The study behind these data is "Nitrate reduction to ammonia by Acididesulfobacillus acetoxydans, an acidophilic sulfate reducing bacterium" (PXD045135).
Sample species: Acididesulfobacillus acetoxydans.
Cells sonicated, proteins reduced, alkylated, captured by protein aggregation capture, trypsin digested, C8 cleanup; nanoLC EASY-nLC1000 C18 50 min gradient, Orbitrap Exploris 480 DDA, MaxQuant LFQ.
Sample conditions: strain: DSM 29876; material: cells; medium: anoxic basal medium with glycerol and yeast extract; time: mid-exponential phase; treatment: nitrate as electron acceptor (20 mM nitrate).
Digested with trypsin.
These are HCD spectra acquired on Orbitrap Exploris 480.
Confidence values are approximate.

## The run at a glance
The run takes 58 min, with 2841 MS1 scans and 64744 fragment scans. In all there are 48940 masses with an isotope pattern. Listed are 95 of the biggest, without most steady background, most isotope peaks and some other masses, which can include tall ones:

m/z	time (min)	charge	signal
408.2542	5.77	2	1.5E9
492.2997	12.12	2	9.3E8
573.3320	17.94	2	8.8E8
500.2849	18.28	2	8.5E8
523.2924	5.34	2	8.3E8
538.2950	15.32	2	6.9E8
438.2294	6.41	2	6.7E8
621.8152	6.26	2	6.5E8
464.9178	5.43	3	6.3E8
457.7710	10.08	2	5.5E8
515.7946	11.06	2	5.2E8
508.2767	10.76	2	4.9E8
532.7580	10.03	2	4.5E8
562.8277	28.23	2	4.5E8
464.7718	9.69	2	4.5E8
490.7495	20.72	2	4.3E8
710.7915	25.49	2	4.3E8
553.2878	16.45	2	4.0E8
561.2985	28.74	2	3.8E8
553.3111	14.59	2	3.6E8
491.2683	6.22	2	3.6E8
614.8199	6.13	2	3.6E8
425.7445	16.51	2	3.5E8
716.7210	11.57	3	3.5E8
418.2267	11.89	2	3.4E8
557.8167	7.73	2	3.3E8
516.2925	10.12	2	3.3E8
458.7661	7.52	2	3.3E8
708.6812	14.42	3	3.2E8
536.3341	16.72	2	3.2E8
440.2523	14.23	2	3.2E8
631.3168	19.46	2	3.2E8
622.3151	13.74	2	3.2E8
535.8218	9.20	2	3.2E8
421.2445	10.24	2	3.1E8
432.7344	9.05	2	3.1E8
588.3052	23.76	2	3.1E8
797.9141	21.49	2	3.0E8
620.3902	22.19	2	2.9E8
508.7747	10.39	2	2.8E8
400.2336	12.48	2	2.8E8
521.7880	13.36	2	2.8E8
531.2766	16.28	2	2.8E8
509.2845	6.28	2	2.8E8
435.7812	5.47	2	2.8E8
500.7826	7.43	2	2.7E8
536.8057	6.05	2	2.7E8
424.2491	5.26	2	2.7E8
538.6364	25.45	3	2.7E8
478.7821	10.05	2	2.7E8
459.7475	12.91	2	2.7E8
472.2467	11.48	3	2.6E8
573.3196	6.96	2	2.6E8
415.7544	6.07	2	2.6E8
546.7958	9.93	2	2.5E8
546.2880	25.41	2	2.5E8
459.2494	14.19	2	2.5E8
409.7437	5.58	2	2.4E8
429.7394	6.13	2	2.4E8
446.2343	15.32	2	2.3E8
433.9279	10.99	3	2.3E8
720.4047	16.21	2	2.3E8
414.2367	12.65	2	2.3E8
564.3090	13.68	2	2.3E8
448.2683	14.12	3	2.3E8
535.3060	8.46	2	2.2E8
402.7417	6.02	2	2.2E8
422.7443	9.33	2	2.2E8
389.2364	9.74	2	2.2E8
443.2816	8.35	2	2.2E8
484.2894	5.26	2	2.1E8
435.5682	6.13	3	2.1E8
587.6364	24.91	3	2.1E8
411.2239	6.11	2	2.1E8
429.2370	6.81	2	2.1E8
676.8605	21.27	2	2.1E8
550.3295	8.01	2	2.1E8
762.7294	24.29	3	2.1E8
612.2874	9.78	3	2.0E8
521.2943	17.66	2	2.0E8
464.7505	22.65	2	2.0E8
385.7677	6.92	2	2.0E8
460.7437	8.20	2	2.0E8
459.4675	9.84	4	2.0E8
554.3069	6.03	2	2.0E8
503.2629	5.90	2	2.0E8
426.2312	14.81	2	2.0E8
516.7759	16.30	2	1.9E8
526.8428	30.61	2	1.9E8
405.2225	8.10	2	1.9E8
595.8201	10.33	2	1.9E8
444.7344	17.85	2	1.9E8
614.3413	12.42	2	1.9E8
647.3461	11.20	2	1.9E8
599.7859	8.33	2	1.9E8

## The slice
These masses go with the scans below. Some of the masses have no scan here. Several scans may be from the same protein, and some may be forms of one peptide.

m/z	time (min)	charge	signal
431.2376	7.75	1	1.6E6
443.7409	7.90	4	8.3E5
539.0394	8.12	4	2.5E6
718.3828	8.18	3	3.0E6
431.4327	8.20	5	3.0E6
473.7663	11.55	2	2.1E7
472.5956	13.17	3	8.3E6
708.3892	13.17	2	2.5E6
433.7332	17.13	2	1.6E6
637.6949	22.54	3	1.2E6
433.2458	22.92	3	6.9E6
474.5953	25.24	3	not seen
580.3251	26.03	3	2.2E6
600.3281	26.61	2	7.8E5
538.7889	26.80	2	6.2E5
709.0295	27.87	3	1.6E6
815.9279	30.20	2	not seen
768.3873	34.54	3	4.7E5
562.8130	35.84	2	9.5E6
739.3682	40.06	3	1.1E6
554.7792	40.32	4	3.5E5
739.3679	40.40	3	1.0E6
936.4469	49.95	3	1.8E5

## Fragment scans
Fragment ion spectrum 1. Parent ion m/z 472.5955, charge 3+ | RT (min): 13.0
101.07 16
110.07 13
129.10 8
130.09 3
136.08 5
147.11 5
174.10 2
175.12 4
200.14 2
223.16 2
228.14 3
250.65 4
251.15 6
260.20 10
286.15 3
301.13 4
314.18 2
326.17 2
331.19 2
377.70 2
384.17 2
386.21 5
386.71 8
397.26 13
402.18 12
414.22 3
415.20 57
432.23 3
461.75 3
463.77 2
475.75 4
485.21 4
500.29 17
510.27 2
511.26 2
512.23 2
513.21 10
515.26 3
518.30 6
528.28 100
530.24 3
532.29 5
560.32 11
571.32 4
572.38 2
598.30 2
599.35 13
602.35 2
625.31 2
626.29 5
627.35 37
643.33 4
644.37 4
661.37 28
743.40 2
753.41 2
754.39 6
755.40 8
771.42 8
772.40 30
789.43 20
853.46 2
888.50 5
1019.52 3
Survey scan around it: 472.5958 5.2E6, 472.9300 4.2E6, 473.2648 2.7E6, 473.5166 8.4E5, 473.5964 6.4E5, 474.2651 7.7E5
Ranked matches:
1. REEIVQTYHLK (prob. 99%)
Labelled peaks: 528.28: b4 | 415.20: b3 | 627.35: b5 | 772.40: y6-NH3 | 661.37: y5 | 789.43: y6 | 500.29: a4 | 101.07: immonium Q | 110.07: immonium H | 397.26: y3 | 599.35: a5 | 402.18: int TYH | 560.32: y4 | 260.20: y2 | 755.40: b6 | 386.71: y6-NH3^2+ | 771.42: y6-H2O | 129.10: y1-H2O | 251.15: int HL | 147.11: y1 | 136.08: immonium Y | 386.21: y6-H2O^2+ | 888.50: y7 | 301.13: int YH | 515.26: int TYHL | 286.15: b2 | 414.22: int YHL | 228.14: int VQ | 1019.52: b8 | 130.09: y1-NH3 | 223.16: int HL-CO | 331.19: y5^2+ | 384.17: int TYH-H2O | 314.18: b5^2+ | 200.14: int VQ-CO

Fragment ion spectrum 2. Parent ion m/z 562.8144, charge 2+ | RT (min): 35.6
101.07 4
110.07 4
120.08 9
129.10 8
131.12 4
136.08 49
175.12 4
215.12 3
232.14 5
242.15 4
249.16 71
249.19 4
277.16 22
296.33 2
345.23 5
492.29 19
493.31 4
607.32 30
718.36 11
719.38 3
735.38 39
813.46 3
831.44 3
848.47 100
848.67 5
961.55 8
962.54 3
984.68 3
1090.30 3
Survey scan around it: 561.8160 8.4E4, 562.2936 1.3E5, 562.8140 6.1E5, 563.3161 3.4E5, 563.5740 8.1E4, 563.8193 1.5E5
Ranked matches:
1. YILQDFLGR (prob. 99%)
Labelled peaks: 848.47: y7 | 249.16: a2 | 136.08: immonium Y | 735.38: y6 | 607.32: y5 | 277.16: b2 | 492.29: y4 | 718.36: y6-NH3 | 120.08: immonium F | 961.55: y8 | 345.23: y3 | 232.14: y2 | 175.12: y1 | 242.15: int LQ | 101.07: immonium Q | 215.12: y2-NH3 | 831.44: y7-NH3

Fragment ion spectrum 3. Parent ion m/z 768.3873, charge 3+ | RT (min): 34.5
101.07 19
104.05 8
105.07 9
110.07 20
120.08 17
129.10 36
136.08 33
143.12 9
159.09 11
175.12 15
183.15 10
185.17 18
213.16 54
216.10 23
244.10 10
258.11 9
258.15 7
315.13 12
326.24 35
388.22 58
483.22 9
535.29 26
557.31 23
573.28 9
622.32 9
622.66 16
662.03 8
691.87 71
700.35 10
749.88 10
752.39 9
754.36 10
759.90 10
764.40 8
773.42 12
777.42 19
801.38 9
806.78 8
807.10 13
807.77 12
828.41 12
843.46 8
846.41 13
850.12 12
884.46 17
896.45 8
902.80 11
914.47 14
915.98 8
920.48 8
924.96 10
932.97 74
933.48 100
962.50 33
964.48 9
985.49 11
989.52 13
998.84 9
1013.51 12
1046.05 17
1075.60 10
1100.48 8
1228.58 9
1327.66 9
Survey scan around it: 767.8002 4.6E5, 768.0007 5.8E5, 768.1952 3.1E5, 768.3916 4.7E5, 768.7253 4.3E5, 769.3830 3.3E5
Ranked matches:
1. SQEEAKQIAQDLGQELFPSGK (prob. 90%)
Labelled peaks: 388.22: y4 | 129.10: y1-H2O | 962.50: y9 | 535.29: y5 | 216.10: b2 | 777.42: y7 | 101.07: immonium Q | 120.08: immonium F | 914.47: b8 | 315.13: int AQD | 828.41: b15^2+ | 985.49: b9 | 1075.60: y10 | 801.38: b7 | 1228.58: b11 | 896.45: b8-H2O

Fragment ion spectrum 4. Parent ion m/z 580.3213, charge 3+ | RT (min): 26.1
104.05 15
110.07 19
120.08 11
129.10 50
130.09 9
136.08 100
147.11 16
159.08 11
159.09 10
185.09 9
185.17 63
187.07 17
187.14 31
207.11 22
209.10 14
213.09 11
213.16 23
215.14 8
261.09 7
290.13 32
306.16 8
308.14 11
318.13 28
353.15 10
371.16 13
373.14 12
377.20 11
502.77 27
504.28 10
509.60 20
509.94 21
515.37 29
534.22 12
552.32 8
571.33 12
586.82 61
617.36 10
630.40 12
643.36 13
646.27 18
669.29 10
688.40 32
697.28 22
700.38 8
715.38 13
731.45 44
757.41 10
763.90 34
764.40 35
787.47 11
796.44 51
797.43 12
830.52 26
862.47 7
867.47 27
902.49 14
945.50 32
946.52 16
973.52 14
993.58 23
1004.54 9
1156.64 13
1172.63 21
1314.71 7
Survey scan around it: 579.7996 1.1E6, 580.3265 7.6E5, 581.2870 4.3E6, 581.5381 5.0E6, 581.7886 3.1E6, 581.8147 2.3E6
Ranked matches:
1. VLPDGTYYVTDVRLK (prob. 99%)
Labelled peaks: 136.08: immonium Y | 185.17: a2 | 129.10: y1-H2O | 731.45: y6 | 764.40: y13^2+ isotope | 763.90: y13^2+ | 515.37: y4 | 830.52: y7 | 213.16: b2 | 993.58: y8 | 509.94: y13^3+ isotope | 509.60: y13^3+ | 147.11: y1 | 715.38: y12^2+ | 371.16: int PDGT | 1156.64: y9 | 630.40: y5 | 534.22: int PDGTY | 130.09: y1-NH3 | 1314.71: y11
Probable co-eluting peptide: MWVNDYNNLPAHAPFGGYKK/4 at m/z 581.29, with 318.13: b2 | 552.32: y5 | 646.27: b5 | 796.44: y7 | 867.47: y8 | 1004.54: y9 | 1172.63: y11

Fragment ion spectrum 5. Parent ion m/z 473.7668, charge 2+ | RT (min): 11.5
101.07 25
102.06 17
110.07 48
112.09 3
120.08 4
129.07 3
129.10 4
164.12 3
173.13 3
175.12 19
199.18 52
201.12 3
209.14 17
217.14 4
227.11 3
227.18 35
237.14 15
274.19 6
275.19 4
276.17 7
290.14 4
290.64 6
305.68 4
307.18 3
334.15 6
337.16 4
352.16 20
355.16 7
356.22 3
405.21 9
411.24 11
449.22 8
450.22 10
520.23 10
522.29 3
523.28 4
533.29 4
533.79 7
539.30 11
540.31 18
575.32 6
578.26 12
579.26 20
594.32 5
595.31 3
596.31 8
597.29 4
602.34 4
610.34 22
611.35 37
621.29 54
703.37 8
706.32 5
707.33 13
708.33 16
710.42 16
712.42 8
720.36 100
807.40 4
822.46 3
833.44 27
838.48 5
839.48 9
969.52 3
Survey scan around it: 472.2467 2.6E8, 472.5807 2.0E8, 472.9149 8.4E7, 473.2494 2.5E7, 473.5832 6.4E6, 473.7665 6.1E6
Ranked matches:
1. ILVTDETR (prob. 99%)
Labelled peaks: 720.36: y6 | 621.29: y5 | 199.18: a2 | 227.18: b2 | 833.44: y7 | 175.12: y1 | 102.06: immonium E | 520.23: y4 | 405.21: y3 | 276.17: y2 | 173.13: int VT-CO | 201.12: int VT | 112.09: immonium R-NH3
Probable co-eluting peptide: HVDPEQVAQHVR/3 at m/z 472.25, with 237.14: b2 | 274.19: y2 | 352.16: b3 | 411.24: y3 | 449.22: b4 | 539.30: y4 | 578.26: b5 | 610.34: y5 | 706.32: b6

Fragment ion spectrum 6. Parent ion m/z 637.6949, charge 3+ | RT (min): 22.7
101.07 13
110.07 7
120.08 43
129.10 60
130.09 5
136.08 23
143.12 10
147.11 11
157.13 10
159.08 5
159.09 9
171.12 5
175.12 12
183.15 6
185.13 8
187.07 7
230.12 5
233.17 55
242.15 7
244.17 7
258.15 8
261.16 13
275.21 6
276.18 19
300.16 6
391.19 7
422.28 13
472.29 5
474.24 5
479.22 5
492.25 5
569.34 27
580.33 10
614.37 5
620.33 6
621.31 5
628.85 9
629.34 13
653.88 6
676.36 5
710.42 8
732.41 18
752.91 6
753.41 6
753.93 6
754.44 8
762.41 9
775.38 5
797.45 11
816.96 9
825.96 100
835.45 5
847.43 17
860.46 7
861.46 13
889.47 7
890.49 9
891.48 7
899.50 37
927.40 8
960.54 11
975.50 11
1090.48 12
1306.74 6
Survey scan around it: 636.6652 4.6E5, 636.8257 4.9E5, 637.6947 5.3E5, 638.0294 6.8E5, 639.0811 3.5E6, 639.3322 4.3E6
Ranked matches:
1. LFGSSLAFKAEKLKDEK (prob. 99%)
Labelled peaks: 825.96: y15^2+ | 129.10: y1-H2O | 233.17: a2 | 120.08: immonium F | 899.50: y16^2+ | 261.16: b2 | 797.45: y14^2+ | 960.54: y8 | 147.11: y1 | 157.13: int LA-CO | 816.96: y15-H2O^2+ | 890.49: y16-H2O^2+ | 258.15: y2-H2O | 185.13: int LA | 754.44: y13^2+ isotope | 710.42: y12^2+ | 391.19: y3 | 753.93: y13^2+ | 653.88: y11^2+ | 1306.74: y11 | 492.25: b5 | 130.09: y1-NH3 | 474.24: b5-H2O

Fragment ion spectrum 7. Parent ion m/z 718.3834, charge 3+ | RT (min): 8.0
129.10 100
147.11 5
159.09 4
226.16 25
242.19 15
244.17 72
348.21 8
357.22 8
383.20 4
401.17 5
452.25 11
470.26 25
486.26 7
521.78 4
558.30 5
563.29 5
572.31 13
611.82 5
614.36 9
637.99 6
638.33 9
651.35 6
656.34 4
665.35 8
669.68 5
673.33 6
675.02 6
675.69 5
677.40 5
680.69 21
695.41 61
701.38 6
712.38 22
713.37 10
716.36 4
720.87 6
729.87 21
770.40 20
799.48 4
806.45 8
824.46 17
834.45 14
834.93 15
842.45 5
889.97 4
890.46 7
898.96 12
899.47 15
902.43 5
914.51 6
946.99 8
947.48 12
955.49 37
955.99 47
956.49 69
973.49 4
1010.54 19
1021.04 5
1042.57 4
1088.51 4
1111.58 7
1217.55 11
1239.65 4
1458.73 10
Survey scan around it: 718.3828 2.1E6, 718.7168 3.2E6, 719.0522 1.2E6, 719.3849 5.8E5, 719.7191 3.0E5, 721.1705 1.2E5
Ranked matches:
1. LKDEKGKDQTWEPKPEPK (prob. 99%)
Labelled peaks: 129.10: y1-H2O | 244.17: y2 | 956.49: y16^2+ | 695.41: y6 | 955.99: b16^2+ isotope | 955.49: b16^2+ | 226.16: y2-H2O | 470.26: y4 | 712.38: parent-H2O^3+ | 680.69: y17^3+ | 729.87: b12^2+ | 770.40: y13^2+ | 1010.54: y8 | 824.46: y7 | 242.19: b2 | 834.45: y14^2+ | 572.31: b10^2+ | 947.48: y16-H2O^2+ | 898.96: y15^2+ | 452.25: y4-H2O | 1458.73: b12 | 638.33: y16^3+ isotope | 614.36: b5 | 348.21: y6^2+ | 357.22: b3 | 946.99: b16-NH3^2+ | 665.35: b11^2+ | 806.45: y7-H2O | 890.46: y15-NH3^2+ | 1111.58: y9 | 486.26: b4 | 914.51: b8 | 720.87: b12-H2O^2+ | 637.99: y16^3+ | 147.11: y1 | 842.45: b14^2+ | 677.40: y6-H2O | 611.82: y10-NH3^2+ | 799.48: b7 | 521.78: b9^2+ | 656.34: b11-H2O^2+ | 1042.57: b9 | 889.97: y15-H2O^2+ | 159.09: immonium W | 1239.65: y10

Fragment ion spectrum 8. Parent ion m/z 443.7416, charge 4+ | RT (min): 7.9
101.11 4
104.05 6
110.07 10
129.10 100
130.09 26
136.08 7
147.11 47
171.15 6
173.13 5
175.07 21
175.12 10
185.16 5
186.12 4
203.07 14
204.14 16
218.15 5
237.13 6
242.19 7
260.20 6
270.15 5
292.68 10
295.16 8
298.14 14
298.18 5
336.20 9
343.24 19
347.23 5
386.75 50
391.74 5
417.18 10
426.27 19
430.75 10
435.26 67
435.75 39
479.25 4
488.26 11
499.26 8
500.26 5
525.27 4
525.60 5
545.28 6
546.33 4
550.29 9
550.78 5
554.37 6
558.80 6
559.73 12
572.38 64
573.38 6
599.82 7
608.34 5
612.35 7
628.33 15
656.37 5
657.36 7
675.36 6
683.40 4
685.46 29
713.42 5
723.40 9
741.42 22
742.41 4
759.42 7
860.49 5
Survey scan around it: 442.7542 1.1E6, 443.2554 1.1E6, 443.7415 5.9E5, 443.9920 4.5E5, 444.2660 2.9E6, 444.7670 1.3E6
Ranked matches:
1. VVHYLANN[+0.9840]GKEKVDGK (prob. 95%)
Labelled peaks: 129.10: y1-H2O | 147.11: y1 | 130.09: y1-NH3 | 204.14: y2 | 628.33: y12-H2O^2+ | 488.26: y9^2+ | 110.07: immonium H | 430.75: y8^2+ | 336.20: b3 | 499.26: b4 | 657.36: y6-H2O | 136.08: immonium Y | 612.35: b5 | 545.28: y10^2+ | 675.36: y6 | 171.15: a2 | 860.49: y8 | 479.25: y9-H2O^2+ | 525.27: y14^3+ | 546.33: y5 | 101.11: immonium K | 186.12: y2-H2O | 683.40: b6

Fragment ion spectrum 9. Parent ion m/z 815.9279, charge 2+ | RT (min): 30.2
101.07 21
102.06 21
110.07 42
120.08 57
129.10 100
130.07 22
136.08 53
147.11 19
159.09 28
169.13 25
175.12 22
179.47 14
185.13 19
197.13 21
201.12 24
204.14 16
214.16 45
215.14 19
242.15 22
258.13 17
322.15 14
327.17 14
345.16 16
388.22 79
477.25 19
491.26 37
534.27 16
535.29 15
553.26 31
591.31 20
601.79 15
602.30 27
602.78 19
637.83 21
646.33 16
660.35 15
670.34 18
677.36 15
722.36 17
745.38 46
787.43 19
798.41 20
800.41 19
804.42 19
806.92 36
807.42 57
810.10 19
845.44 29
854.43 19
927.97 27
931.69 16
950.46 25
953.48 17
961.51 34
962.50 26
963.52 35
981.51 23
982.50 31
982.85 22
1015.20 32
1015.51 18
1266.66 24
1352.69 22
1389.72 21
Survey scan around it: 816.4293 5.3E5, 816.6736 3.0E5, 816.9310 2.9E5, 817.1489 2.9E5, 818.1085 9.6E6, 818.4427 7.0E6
Against scan 3, this peptide measures about 672.30 Da lighter. Shared peaks include that scan's y4, y5 and y9.
Ranked matches:
1. QIAQDLGQELFPSGK (prob. 98%)
Labelled peaks: 129.10: y1-H2O | 388.22: y4 | 120.08: immonium F | 807.42: parent-NH3^2+ | 214.16: a2 | 806.92: parent-H2O^2+ | 962.50: y9 | 242.15: b2 | 101.07: a1 | 102.06: immonium E | 1389.72: y13 | 147.11: y1 | 854.43: b8 | 204.14: y2 | 535.29: y5

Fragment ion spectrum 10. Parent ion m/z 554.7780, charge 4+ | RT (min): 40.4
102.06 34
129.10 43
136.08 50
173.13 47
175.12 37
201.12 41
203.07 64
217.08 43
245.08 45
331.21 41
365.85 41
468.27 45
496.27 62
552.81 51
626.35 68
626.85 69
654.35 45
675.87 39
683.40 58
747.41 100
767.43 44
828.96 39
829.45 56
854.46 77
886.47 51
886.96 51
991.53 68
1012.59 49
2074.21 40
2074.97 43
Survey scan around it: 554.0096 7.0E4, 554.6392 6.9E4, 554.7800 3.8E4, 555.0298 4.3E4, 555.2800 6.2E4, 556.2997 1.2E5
Ranked matches:
1. LSDEDYELFLHSLWHGVR (prob. 99%)
Labelled peaks: 747.41: y12^2+ | 854.46: y7 | 626.85: y10^2+ isotope | 626.35: y10^2+ | 991.53: y8 | 203.07: int SD | 496.27: y8^2+ | 886.47: y14^2+ | 552.81: y9^2+ | 136.08: immonium Y | 173.13: a2 | 245.08: int DE | 654.35: y5 | 468.27: y4 | 767.43: y6 | 217.08: int DE-CO | 201.12: b2 | 331.21: y3 | 175.12: y1 | 102.06: immonium E

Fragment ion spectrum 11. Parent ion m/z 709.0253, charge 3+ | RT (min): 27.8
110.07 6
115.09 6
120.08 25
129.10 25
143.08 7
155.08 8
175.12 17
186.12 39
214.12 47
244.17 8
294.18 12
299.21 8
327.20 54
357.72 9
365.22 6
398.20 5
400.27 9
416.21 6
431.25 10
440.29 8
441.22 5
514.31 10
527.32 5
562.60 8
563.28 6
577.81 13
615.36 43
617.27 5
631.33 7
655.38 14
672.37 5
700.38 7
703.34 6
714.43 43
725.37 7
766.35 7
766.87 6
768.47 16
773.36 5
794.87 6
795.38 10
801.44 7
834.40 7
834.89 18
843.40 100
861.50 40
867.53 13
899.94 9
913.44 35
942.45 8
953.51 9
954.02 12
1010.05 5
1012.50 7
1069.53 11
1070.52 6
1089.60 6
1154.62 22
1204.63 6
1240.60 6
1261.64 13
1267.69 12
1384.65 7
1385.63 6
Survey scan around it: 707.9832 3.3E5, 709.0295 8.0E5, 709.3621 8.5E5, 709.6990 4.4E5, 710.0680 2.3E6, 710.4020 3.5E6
Ranked matches:
1. NVLLPGFGSGNGVGMANVHER (prob. 99%)
Labelled peaks: 843.40: y17^2+ | 327.20: b3 | 214.12: b2 | 186.12: a2 | 913.44: y8 | 120.08: immonium F | 834.89: y17-NH3^2+ | 175.12: y1 | 1069.53: y10 | 795.38: y16^2+ isotope | 899.94: y18^2+ | 440.29: b4 | 155.08: int PG | 299.21: a3 | 1384.65: y14 | 834.40: y17-H2O^2+ | 766.35: y15^2+ | 1012.50: y9 | 725.37: y6 | 1240.60: y12 | 110.07: immonium H | 794.87: y16^2+ | 441.22: y3

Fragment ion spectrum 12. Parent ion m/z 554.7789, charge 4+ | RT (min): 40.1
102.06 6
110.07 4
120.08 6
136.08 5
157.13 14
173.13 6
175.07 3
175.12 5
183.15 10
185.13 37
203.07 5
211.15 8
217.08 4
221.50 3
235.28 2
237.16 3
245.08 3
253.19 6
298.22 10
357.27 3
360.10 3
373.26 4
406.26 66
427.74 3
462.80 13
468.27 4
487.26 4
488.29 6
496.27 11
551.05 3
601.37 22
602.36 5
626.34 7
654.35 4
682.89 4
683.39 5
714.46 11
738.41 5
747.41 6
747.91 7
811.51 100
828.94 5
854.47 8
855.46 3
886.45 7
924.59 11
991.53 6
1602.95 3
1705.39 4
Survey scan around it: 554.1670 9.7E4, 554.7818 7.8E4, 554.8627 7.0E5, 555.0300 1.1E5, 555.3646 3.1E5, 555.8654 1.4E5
The same precursor as scan 10 and at about the same time. Recurring here: that scan's y4, y5, y7, y8, y8^2+, y10^2+, y12^2+ and y14^2+.
Ranked matches:
1. LSDEDYELFLHSLWHGVR (prob. 99%)
Labelled peaks: 496.27: y8^2+ | 854.47: y7 | 886.45: y14^2+ | 747.91: y12^2+ isotope | 626.34: y10^2+ | 102.06: immonium E | 120.08: immonium F | 991.53: y8 | 173.13: a2 | 747.41: y12^2+ | 828.94: y13^2+ | 175.12: y1 | 136.08: immonium Y | 738.41: y12-H2O^2+ | 683.39: y11^2+ isotope | 110.07: immonium H | 487.26: y8-H2O^2+ | 682.89: y11^2+ | 468.27: y4 | 654.35: y5 | 360.10: int DED | 427.74: y7^2+
Probable co-eluting peptide: ALLPILDVVR/2 at m/z 554.86, with 185.13: b2 | 298.22: b3 | 373.26: y3 | 488.29: y4 | 601.37: y5 | 714.46: y6 | 811.51: y7 | 924.59: y8

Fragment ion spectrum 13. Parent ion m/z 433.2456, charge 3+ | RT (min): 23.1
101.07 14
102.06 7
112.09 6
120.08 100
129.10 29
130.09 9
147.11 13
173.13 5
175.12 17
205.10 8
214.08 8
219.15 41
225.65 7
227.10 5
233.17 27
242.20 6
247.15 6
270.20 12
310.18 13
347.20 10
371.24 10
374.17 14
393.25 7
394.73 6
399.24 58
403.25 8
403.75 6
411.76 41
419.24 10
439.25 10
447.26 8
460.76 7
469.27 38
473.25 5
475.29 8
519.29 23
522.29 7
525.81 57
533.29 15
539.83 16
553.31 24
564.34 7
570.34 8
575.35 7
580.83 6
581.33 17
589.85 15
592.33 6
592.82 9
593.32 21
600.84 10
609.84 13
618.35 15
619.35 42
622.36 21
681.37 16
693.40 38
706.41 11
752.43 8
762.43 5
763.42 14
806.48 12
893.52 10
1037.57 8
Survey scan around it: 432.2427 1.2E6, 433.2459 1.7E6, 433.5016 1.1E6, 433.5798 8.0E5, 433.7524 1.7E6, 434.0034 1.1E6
Compared with scan 6, the neutral mass is about 613.35 Da lighter. Recurring here: that scan's y1. Shifted by that mass, divided by the ion's charge: that scan's y8 to 347.20 (y3 here), y11 to 693.40 (y6 here), y12^2+ to 403.75 (y7^2+ here), y13^2+ to 447.26 (y8^2+ here), y15^2+ to 519.29 (y10^2+ here).
Ranked matches:
1. LFGSSLAFKAEK (prob. 99%)
Labelled peaks: 120.08: immonium F | 693.40: y6 | 129.10: y1-H2O | 233.17: a2 | 519.29: y10^2+ | 622.36: y5 | 147.11: y1 | 806.48: y7 | 347.20: y3 | 893.52: y8 | 130.09: y1-NH3 | 592.82: y11^2+ | 447.26: y8^2+ | 475.29: y4 | 1037.57: y10 | 102.06: immonium E | 403.75: y7^2+

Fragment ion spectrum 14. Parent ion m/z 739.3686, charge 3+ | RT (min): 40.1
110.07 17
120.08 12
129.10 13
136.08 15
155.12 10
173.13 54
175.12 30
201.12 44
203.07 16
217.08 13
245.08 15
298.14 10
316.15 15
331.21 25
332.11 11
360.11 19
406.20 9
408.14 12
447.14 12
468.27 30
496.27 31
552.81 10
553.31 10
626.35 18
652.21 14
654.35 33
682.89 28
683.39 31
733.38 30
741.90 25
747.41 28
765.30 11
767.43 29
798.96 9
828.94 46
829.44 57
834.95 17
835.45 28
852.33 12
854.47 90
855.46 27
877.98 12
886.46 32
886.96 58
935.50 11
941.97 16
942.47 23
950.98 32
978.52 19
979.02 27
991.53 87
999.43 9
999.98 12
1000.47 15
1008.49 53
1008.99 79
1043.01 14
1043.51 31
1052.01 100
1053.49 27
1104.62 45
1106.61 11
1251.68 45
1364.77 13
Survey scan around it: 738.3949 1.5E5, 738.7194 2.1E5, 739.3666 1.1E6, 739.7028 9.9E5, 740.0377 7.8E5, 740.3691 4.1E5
Same neutral mass as scan 10, in a different charge state and at about the same time. Recurring here: scan 10's y6, y7, y8, y8^2+, y9^2+, y10^2+, y12^2+ and y14^2+.
Ranked matches:
1. LSDEDYELFLHSLWHGVR (prob. 99%)
Labelled peaks: 1052.01: y17^2+ | 854.47: y7 | 991.53: y8 | 1008.99: y16^2+ isotope | 886.96: y14^2+ isotope | 829.44: y13^2+ isotope | 173.13: a2 | 1008.49: y16^2+ | 828.94: y13^2+ | 1251.68: y10 | 1104.62: y9 | 201.12: b2 | 654.35: y5 | 950.98: y15^2+ | 886.46: y14^2+ | 496.27: y8^2+ | 1043.51: y17-H2O^2+ isotope | 683.39: y11^2+ isotope | 468.27: y4 | 175.12: y1 | 767.43: y6 | 682.89: y11^2+ | 747.41: y12^2+ | 331.21: y3 | 942.47: y15-NH3^2+ | 360.11: int DED | 626.35: y10^2+ | 110.07: immonium H | 941.97: y15-H2O^2+ | 203.07: int SD | 136.08: immonium Y | 316.15: b3 | 245.08: int DE | 1043.01: y17-H2O^2+ | 217.08: int DE-CO | 1364.77: y11 | 852.33: b7 | 120.08: immonium F | 408.14: int EDY | 447.14: int SDED | 999.98: y16-NH3^2+ | 332.11: int SDE | 298.14: b3-H2O | 552.81: y9^2+ | 406.20: int YEL

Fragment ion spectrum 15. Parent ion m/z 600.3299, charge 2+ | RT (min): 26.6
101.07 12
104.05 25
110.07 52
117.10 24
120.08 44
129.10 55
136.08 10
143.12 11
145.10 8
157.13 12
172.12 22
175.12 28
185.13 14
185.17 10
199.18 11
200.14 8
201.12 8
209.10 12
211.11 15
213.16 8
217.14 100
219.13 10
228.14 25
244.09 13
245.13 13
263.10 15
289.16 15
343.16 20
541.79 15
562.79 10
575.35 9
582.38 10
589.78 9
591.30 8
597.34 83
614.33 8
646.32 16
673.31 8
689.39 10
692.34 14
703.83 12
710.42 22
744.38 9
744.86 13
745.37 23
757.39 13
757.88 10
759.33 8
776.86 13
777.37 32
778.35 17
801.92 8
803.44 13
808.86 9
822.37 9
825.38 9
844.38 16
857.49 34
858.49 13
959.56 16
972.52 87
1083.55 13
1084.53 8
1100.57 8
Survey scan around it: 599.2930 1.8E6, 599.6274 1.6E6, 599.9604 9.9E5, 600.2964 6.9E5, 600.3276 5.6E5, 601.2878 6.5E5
Ranked matches:
1. VQDFLPRPEV (prob. 99%)
Labelled peaks: 972.52: y8 | 597.34: y5 | 120.08: immonium F | 857.49: y7 | 228.14: b2 | 710.42: y6 | 343.16: b3 | 541.79: b9^2+ | 211.11: b2-NH3 | 1083.55: y9-NH3 | 101.07: immonium Q | 200.14: a2 | 1100.57: y9

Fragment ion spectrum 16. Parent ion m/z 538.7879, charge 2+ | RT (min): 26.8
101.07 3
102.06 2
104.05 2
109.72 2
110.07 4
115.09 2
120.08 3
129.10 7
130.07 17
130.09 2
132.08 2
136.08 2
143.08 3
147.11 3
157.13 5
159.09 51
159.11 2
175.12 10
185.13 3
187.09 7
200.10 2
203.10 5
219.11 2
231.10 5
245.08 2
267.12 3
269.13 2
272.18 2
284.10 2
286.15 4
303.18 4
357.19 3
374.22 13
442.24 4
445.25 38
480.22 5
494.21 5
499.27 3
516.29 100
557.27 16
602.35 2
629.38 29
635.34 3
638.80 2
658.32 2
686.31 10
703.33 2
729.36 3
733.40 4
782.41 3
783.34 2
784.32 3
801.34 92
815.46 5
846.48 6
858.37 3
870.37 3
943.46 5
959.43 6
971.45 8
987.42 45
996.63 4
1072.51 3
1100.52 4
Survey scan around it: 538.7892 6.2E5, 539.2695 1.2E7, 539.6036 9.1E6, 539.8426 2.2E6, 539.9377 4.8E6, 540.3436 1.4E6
Ranked matches:
1. TELMDLNLK (prob. 90%)
Labelled peaks: 129.10: y1-H2O | 846.48: y7 | 231.10: b2 | 203.10: a2 | 733.40: y6 | 147.11: y1 | 104.05: immonium M | 102.06: immonium E | 602.35: y5 | 703.33: b6 | 130.09: y1-NH3
Probable co-eluting peptide: RDGLDEDWLAAAQR/3 at m/z 539.27, with 175.12: y1 | 303.18: y2 | 374.22: y3 | 442.24: b4 | 445.25: y4 | 516.29: y5 | 557.27: b5 | 629.38: y6 | 686.31: b6 | 801.34: b7 | 815.46: y7 | 987.42: b8

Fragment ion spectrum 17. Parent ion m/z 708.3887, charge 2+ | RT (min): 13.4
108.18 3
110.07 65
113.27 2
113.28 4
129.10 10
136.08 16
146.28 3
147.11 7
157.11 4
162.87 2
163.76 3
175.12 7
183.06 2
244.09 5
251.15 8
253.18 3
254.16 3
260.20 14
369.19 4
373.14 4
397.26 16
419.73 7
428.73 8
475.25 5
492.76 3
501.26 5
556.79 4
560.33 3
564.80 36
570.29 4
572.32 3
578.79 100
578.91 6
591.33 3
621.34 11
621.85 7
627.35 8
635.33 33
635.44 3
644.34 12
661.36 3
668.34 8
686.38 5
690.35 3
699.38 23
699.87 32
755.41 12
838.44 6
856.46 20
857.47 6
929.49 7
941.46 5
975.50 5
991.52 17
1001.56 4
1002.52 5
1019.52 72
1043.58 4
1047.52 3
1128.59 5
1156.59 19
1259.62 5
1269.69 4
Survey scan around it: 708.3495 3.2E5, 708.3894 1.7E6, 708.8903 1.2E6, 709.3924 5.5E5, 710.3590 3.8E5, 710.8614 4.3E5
Same neutral mass as scan 1, in a different charge state and at about the same time. Recurring here: scan 1's b5, b6, b8, y1, y2, y3, y4 and y5.
Ranked matches:
1. REEIVQTYHLK (prob. 99%)
Labelled peaks: 578.79: b9^2+ | 1019.52: b8 | 110.07: immonium H | 635.33: b10^2+ | 699.87: parent-NH3^2+ | 699.38: parent-H2O^2+ | 856.46: b7 | 1156.59: b9 | 991.52: a8 | 397.26: y3 | 136.08: immonium Y | 260.20: y2 | 644.34: y5-NH3 | 755.41: b6 | 621.34: y10-H2O^2+ | 129.10: y1-H2O | 627.35: b5 | 428.73: b7^2+ | 251.15: int HL | 419.73: b7-H2O^2+ | 147.11: y1 | 838.44: b7-H2O | 501.26: b8-H2O^2+ | 1128.59: a9 | 1269.69: b10 | 560.33: y4 | 661.36: y5

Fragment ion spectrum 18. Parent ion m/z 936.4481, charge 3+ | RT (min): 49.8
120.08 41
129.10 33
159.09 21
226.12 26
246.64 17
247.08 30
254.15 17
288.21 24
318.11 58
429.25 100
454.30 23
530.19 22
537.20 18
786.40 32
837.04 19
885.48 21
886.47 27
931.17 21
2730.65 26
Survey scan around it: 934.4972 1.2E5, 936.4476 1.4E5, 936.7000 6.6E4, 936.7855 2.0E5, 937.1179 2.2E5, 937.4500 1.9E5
Ranked matches:
1. DMALTEPLPEYWEEFAVEDLPQGK (prob. 60%)
Labelled peaks: 429.25: y4 | 318.11: b3 | 120.08: immonium F | 129.10: y1-H2O | 786.40: y7 | 247.08: b2 | 226.12: int PQ | 885.48: y8 | 159.09: immonium W

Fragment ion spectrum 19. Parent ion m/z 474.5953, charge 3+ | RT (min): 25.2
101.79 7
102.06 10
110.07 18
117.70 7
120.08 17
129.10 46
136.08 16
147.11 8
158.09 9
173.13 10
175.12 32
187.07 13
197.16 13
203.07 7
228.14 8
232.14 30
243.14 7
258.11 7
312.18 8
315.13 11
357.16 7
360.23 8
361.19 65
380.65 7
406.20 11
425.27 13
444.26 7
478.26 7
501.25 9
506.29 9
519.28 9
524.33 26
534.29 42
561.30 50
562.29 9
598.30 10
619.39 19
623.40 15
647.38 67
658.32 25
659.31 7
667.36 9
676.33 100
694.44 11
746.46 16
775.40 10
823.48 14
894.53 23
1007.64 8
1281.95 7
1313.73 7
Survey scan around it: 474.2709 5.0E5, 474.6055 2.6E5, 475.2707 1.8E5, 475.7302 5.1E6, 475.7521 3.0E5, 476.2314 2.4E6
Ranked matches:
1. KYEILVDSIEGR (prob. 99%)
Labelled peaks: 676.33: y6 | 647.38: b5 | 361.19: y3 | 561.30: y5 | 534.29: b4 | 175.12: y1 | 232.14: y2 | 658.32: y6-H2O | 619.39: a5 | 746.46: b6 | 136.08: immonium Y | 187.07: int EG | 775.40: y7 | 102.06: immonium E | 158.09: y1-NH3 | 203.07: int DS | 243.14: int EI
Probable co-eluting peptide: VGEQIAEAVVLHR/3 at m/z 474.27, with 312.18: y2 | 425.27: y3 | 524.33: y4 | 623.40: y5 | 694.44: y6 | 823.48: y7

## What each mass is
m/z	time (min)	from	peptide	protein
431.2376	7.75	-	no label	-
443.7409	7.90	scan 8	VVHYLANN[+0.9840]GKEKVDGK	CRISPR-associated protein Csh2 (A0A8S0XCT7)
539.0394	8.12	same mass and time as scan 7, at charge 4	LKDEKGKDQTWEPKPEPK	CRISPR-associated protein Csh2 (A0A8S0XCT7)
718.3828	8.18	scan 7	LKDEKGKDQTWEPKPEPK	CRISPR-associated protein Csh2 (A0A8S0XCT7)
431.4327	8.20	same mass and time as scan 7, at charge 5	LKDEKGKDQTWEPKPEPK	CRISPR-associated protein Csh2 (A0A8S0XCT7)
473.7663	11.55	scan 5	ILVTDETR	5TM C-terminal transporter carbon starvation CstA (A0A8S0W7A3)
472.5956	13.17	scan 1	REEIVQTYHLK	Major facilitator super MFS 1 (A0A8S0WX38)
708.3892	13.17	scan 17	REEIVQTYHLK	Major facilitator super MFS 1 (A0A8S0WX38)
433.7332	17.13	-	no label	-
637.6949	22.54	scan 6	LFGSSLAFKAEKLKDEK	CRISPR-associated protein Csh2 (A0A8S0XCT7)
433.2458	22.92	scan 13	LFGSSLAFKAEK	CRISPR-associated protein Csh2 (A0A8S0XCT7)
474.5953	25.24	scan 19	KYEILVDSIEGR	CRISPR-associated protein Csh2 (A0A8S0XCT7)
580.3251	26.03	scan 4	VLPDGTYYVTDVRLK	CRISPR-associated protein Csh2 (A0A8S0XCT7)
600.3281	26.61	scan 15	VQDFLPRPEV	histidine kinase (A0A8S0VWB6)
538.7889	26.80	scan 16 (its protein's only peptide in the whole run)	TELMDLNLK	PTS system mannose-specific EIIBCA component (A0A8S0VVT5) (rests on one peptide)
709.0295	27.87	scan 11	NVLLPGFGSGNGVGMANVHER	histidine kinase (A0A8S0VWB6)
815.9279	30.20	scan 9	QIAQDLGQELFPSGK	Major facilitator super MFS 1 (A0A8S0WX38)
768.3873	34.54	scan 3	SQEEAKQIAQDLGQELFPSGK	Major facilitator super MFS 1 (A0A8S0WX38)
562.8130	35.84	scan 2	YILQDFLGR	5TM C-terminal transporter carbon starvation CstA (A0A8S0W7A3)
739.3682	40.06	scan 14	LSDEDYELFLHSLWHGVR	CRISPR-associated protein Csh2 (A0A8S0XCT7)
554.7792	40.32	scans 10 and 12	LSDEDYELFLHSLWHGVR	CRISPR-associated protein Csh2 (A0A8S0XCT7)
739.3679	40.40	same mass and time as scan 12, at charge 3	LSDEDYELFLHSLWHGVR	CRISPR-associated protein Csh2 (A0A8S0XCT7)
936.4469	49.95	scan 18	DMALTEPLPEYWEEFAVEDLPQGK (uncertain)	CRISPR-associated protein Csh2 (A0A8S0XCT7), if the peptide is right

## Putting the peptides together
- Scans 1, 3, 9 and 17: 3 peptides of Major facilitator super MFS 1 (DEACI_1354, A0A8S0WX38). These scans cover residues 3-13 and 217-237 of its 433 residues.
- Scans 2 and 5: 2 peptides of 5TM C-terminal transporter carbon starvation CstA (DEACI_1102, A0A8S0W7A3). These scans cover residues 29-36 and 445-453 of its 603 residues.
- Scans 4, 6, 7, 8, 10, 12, 13, 14 and 19: 7 peptides of CRISPR-associated protein Csh2 (DEACI_0126, A0A8S0XCT7). These scans cover residues 36-50, 61-72, 80-95, 110-139 and 205-222 of its 328 residues. Scan 18 may belong here too.
- Scans 11 and 15: 2 peptides of histidine kinase (DEACI_1336, A0A8S0VWB6). These scans cover residues 365-385 and 422-431 of its 431 residues.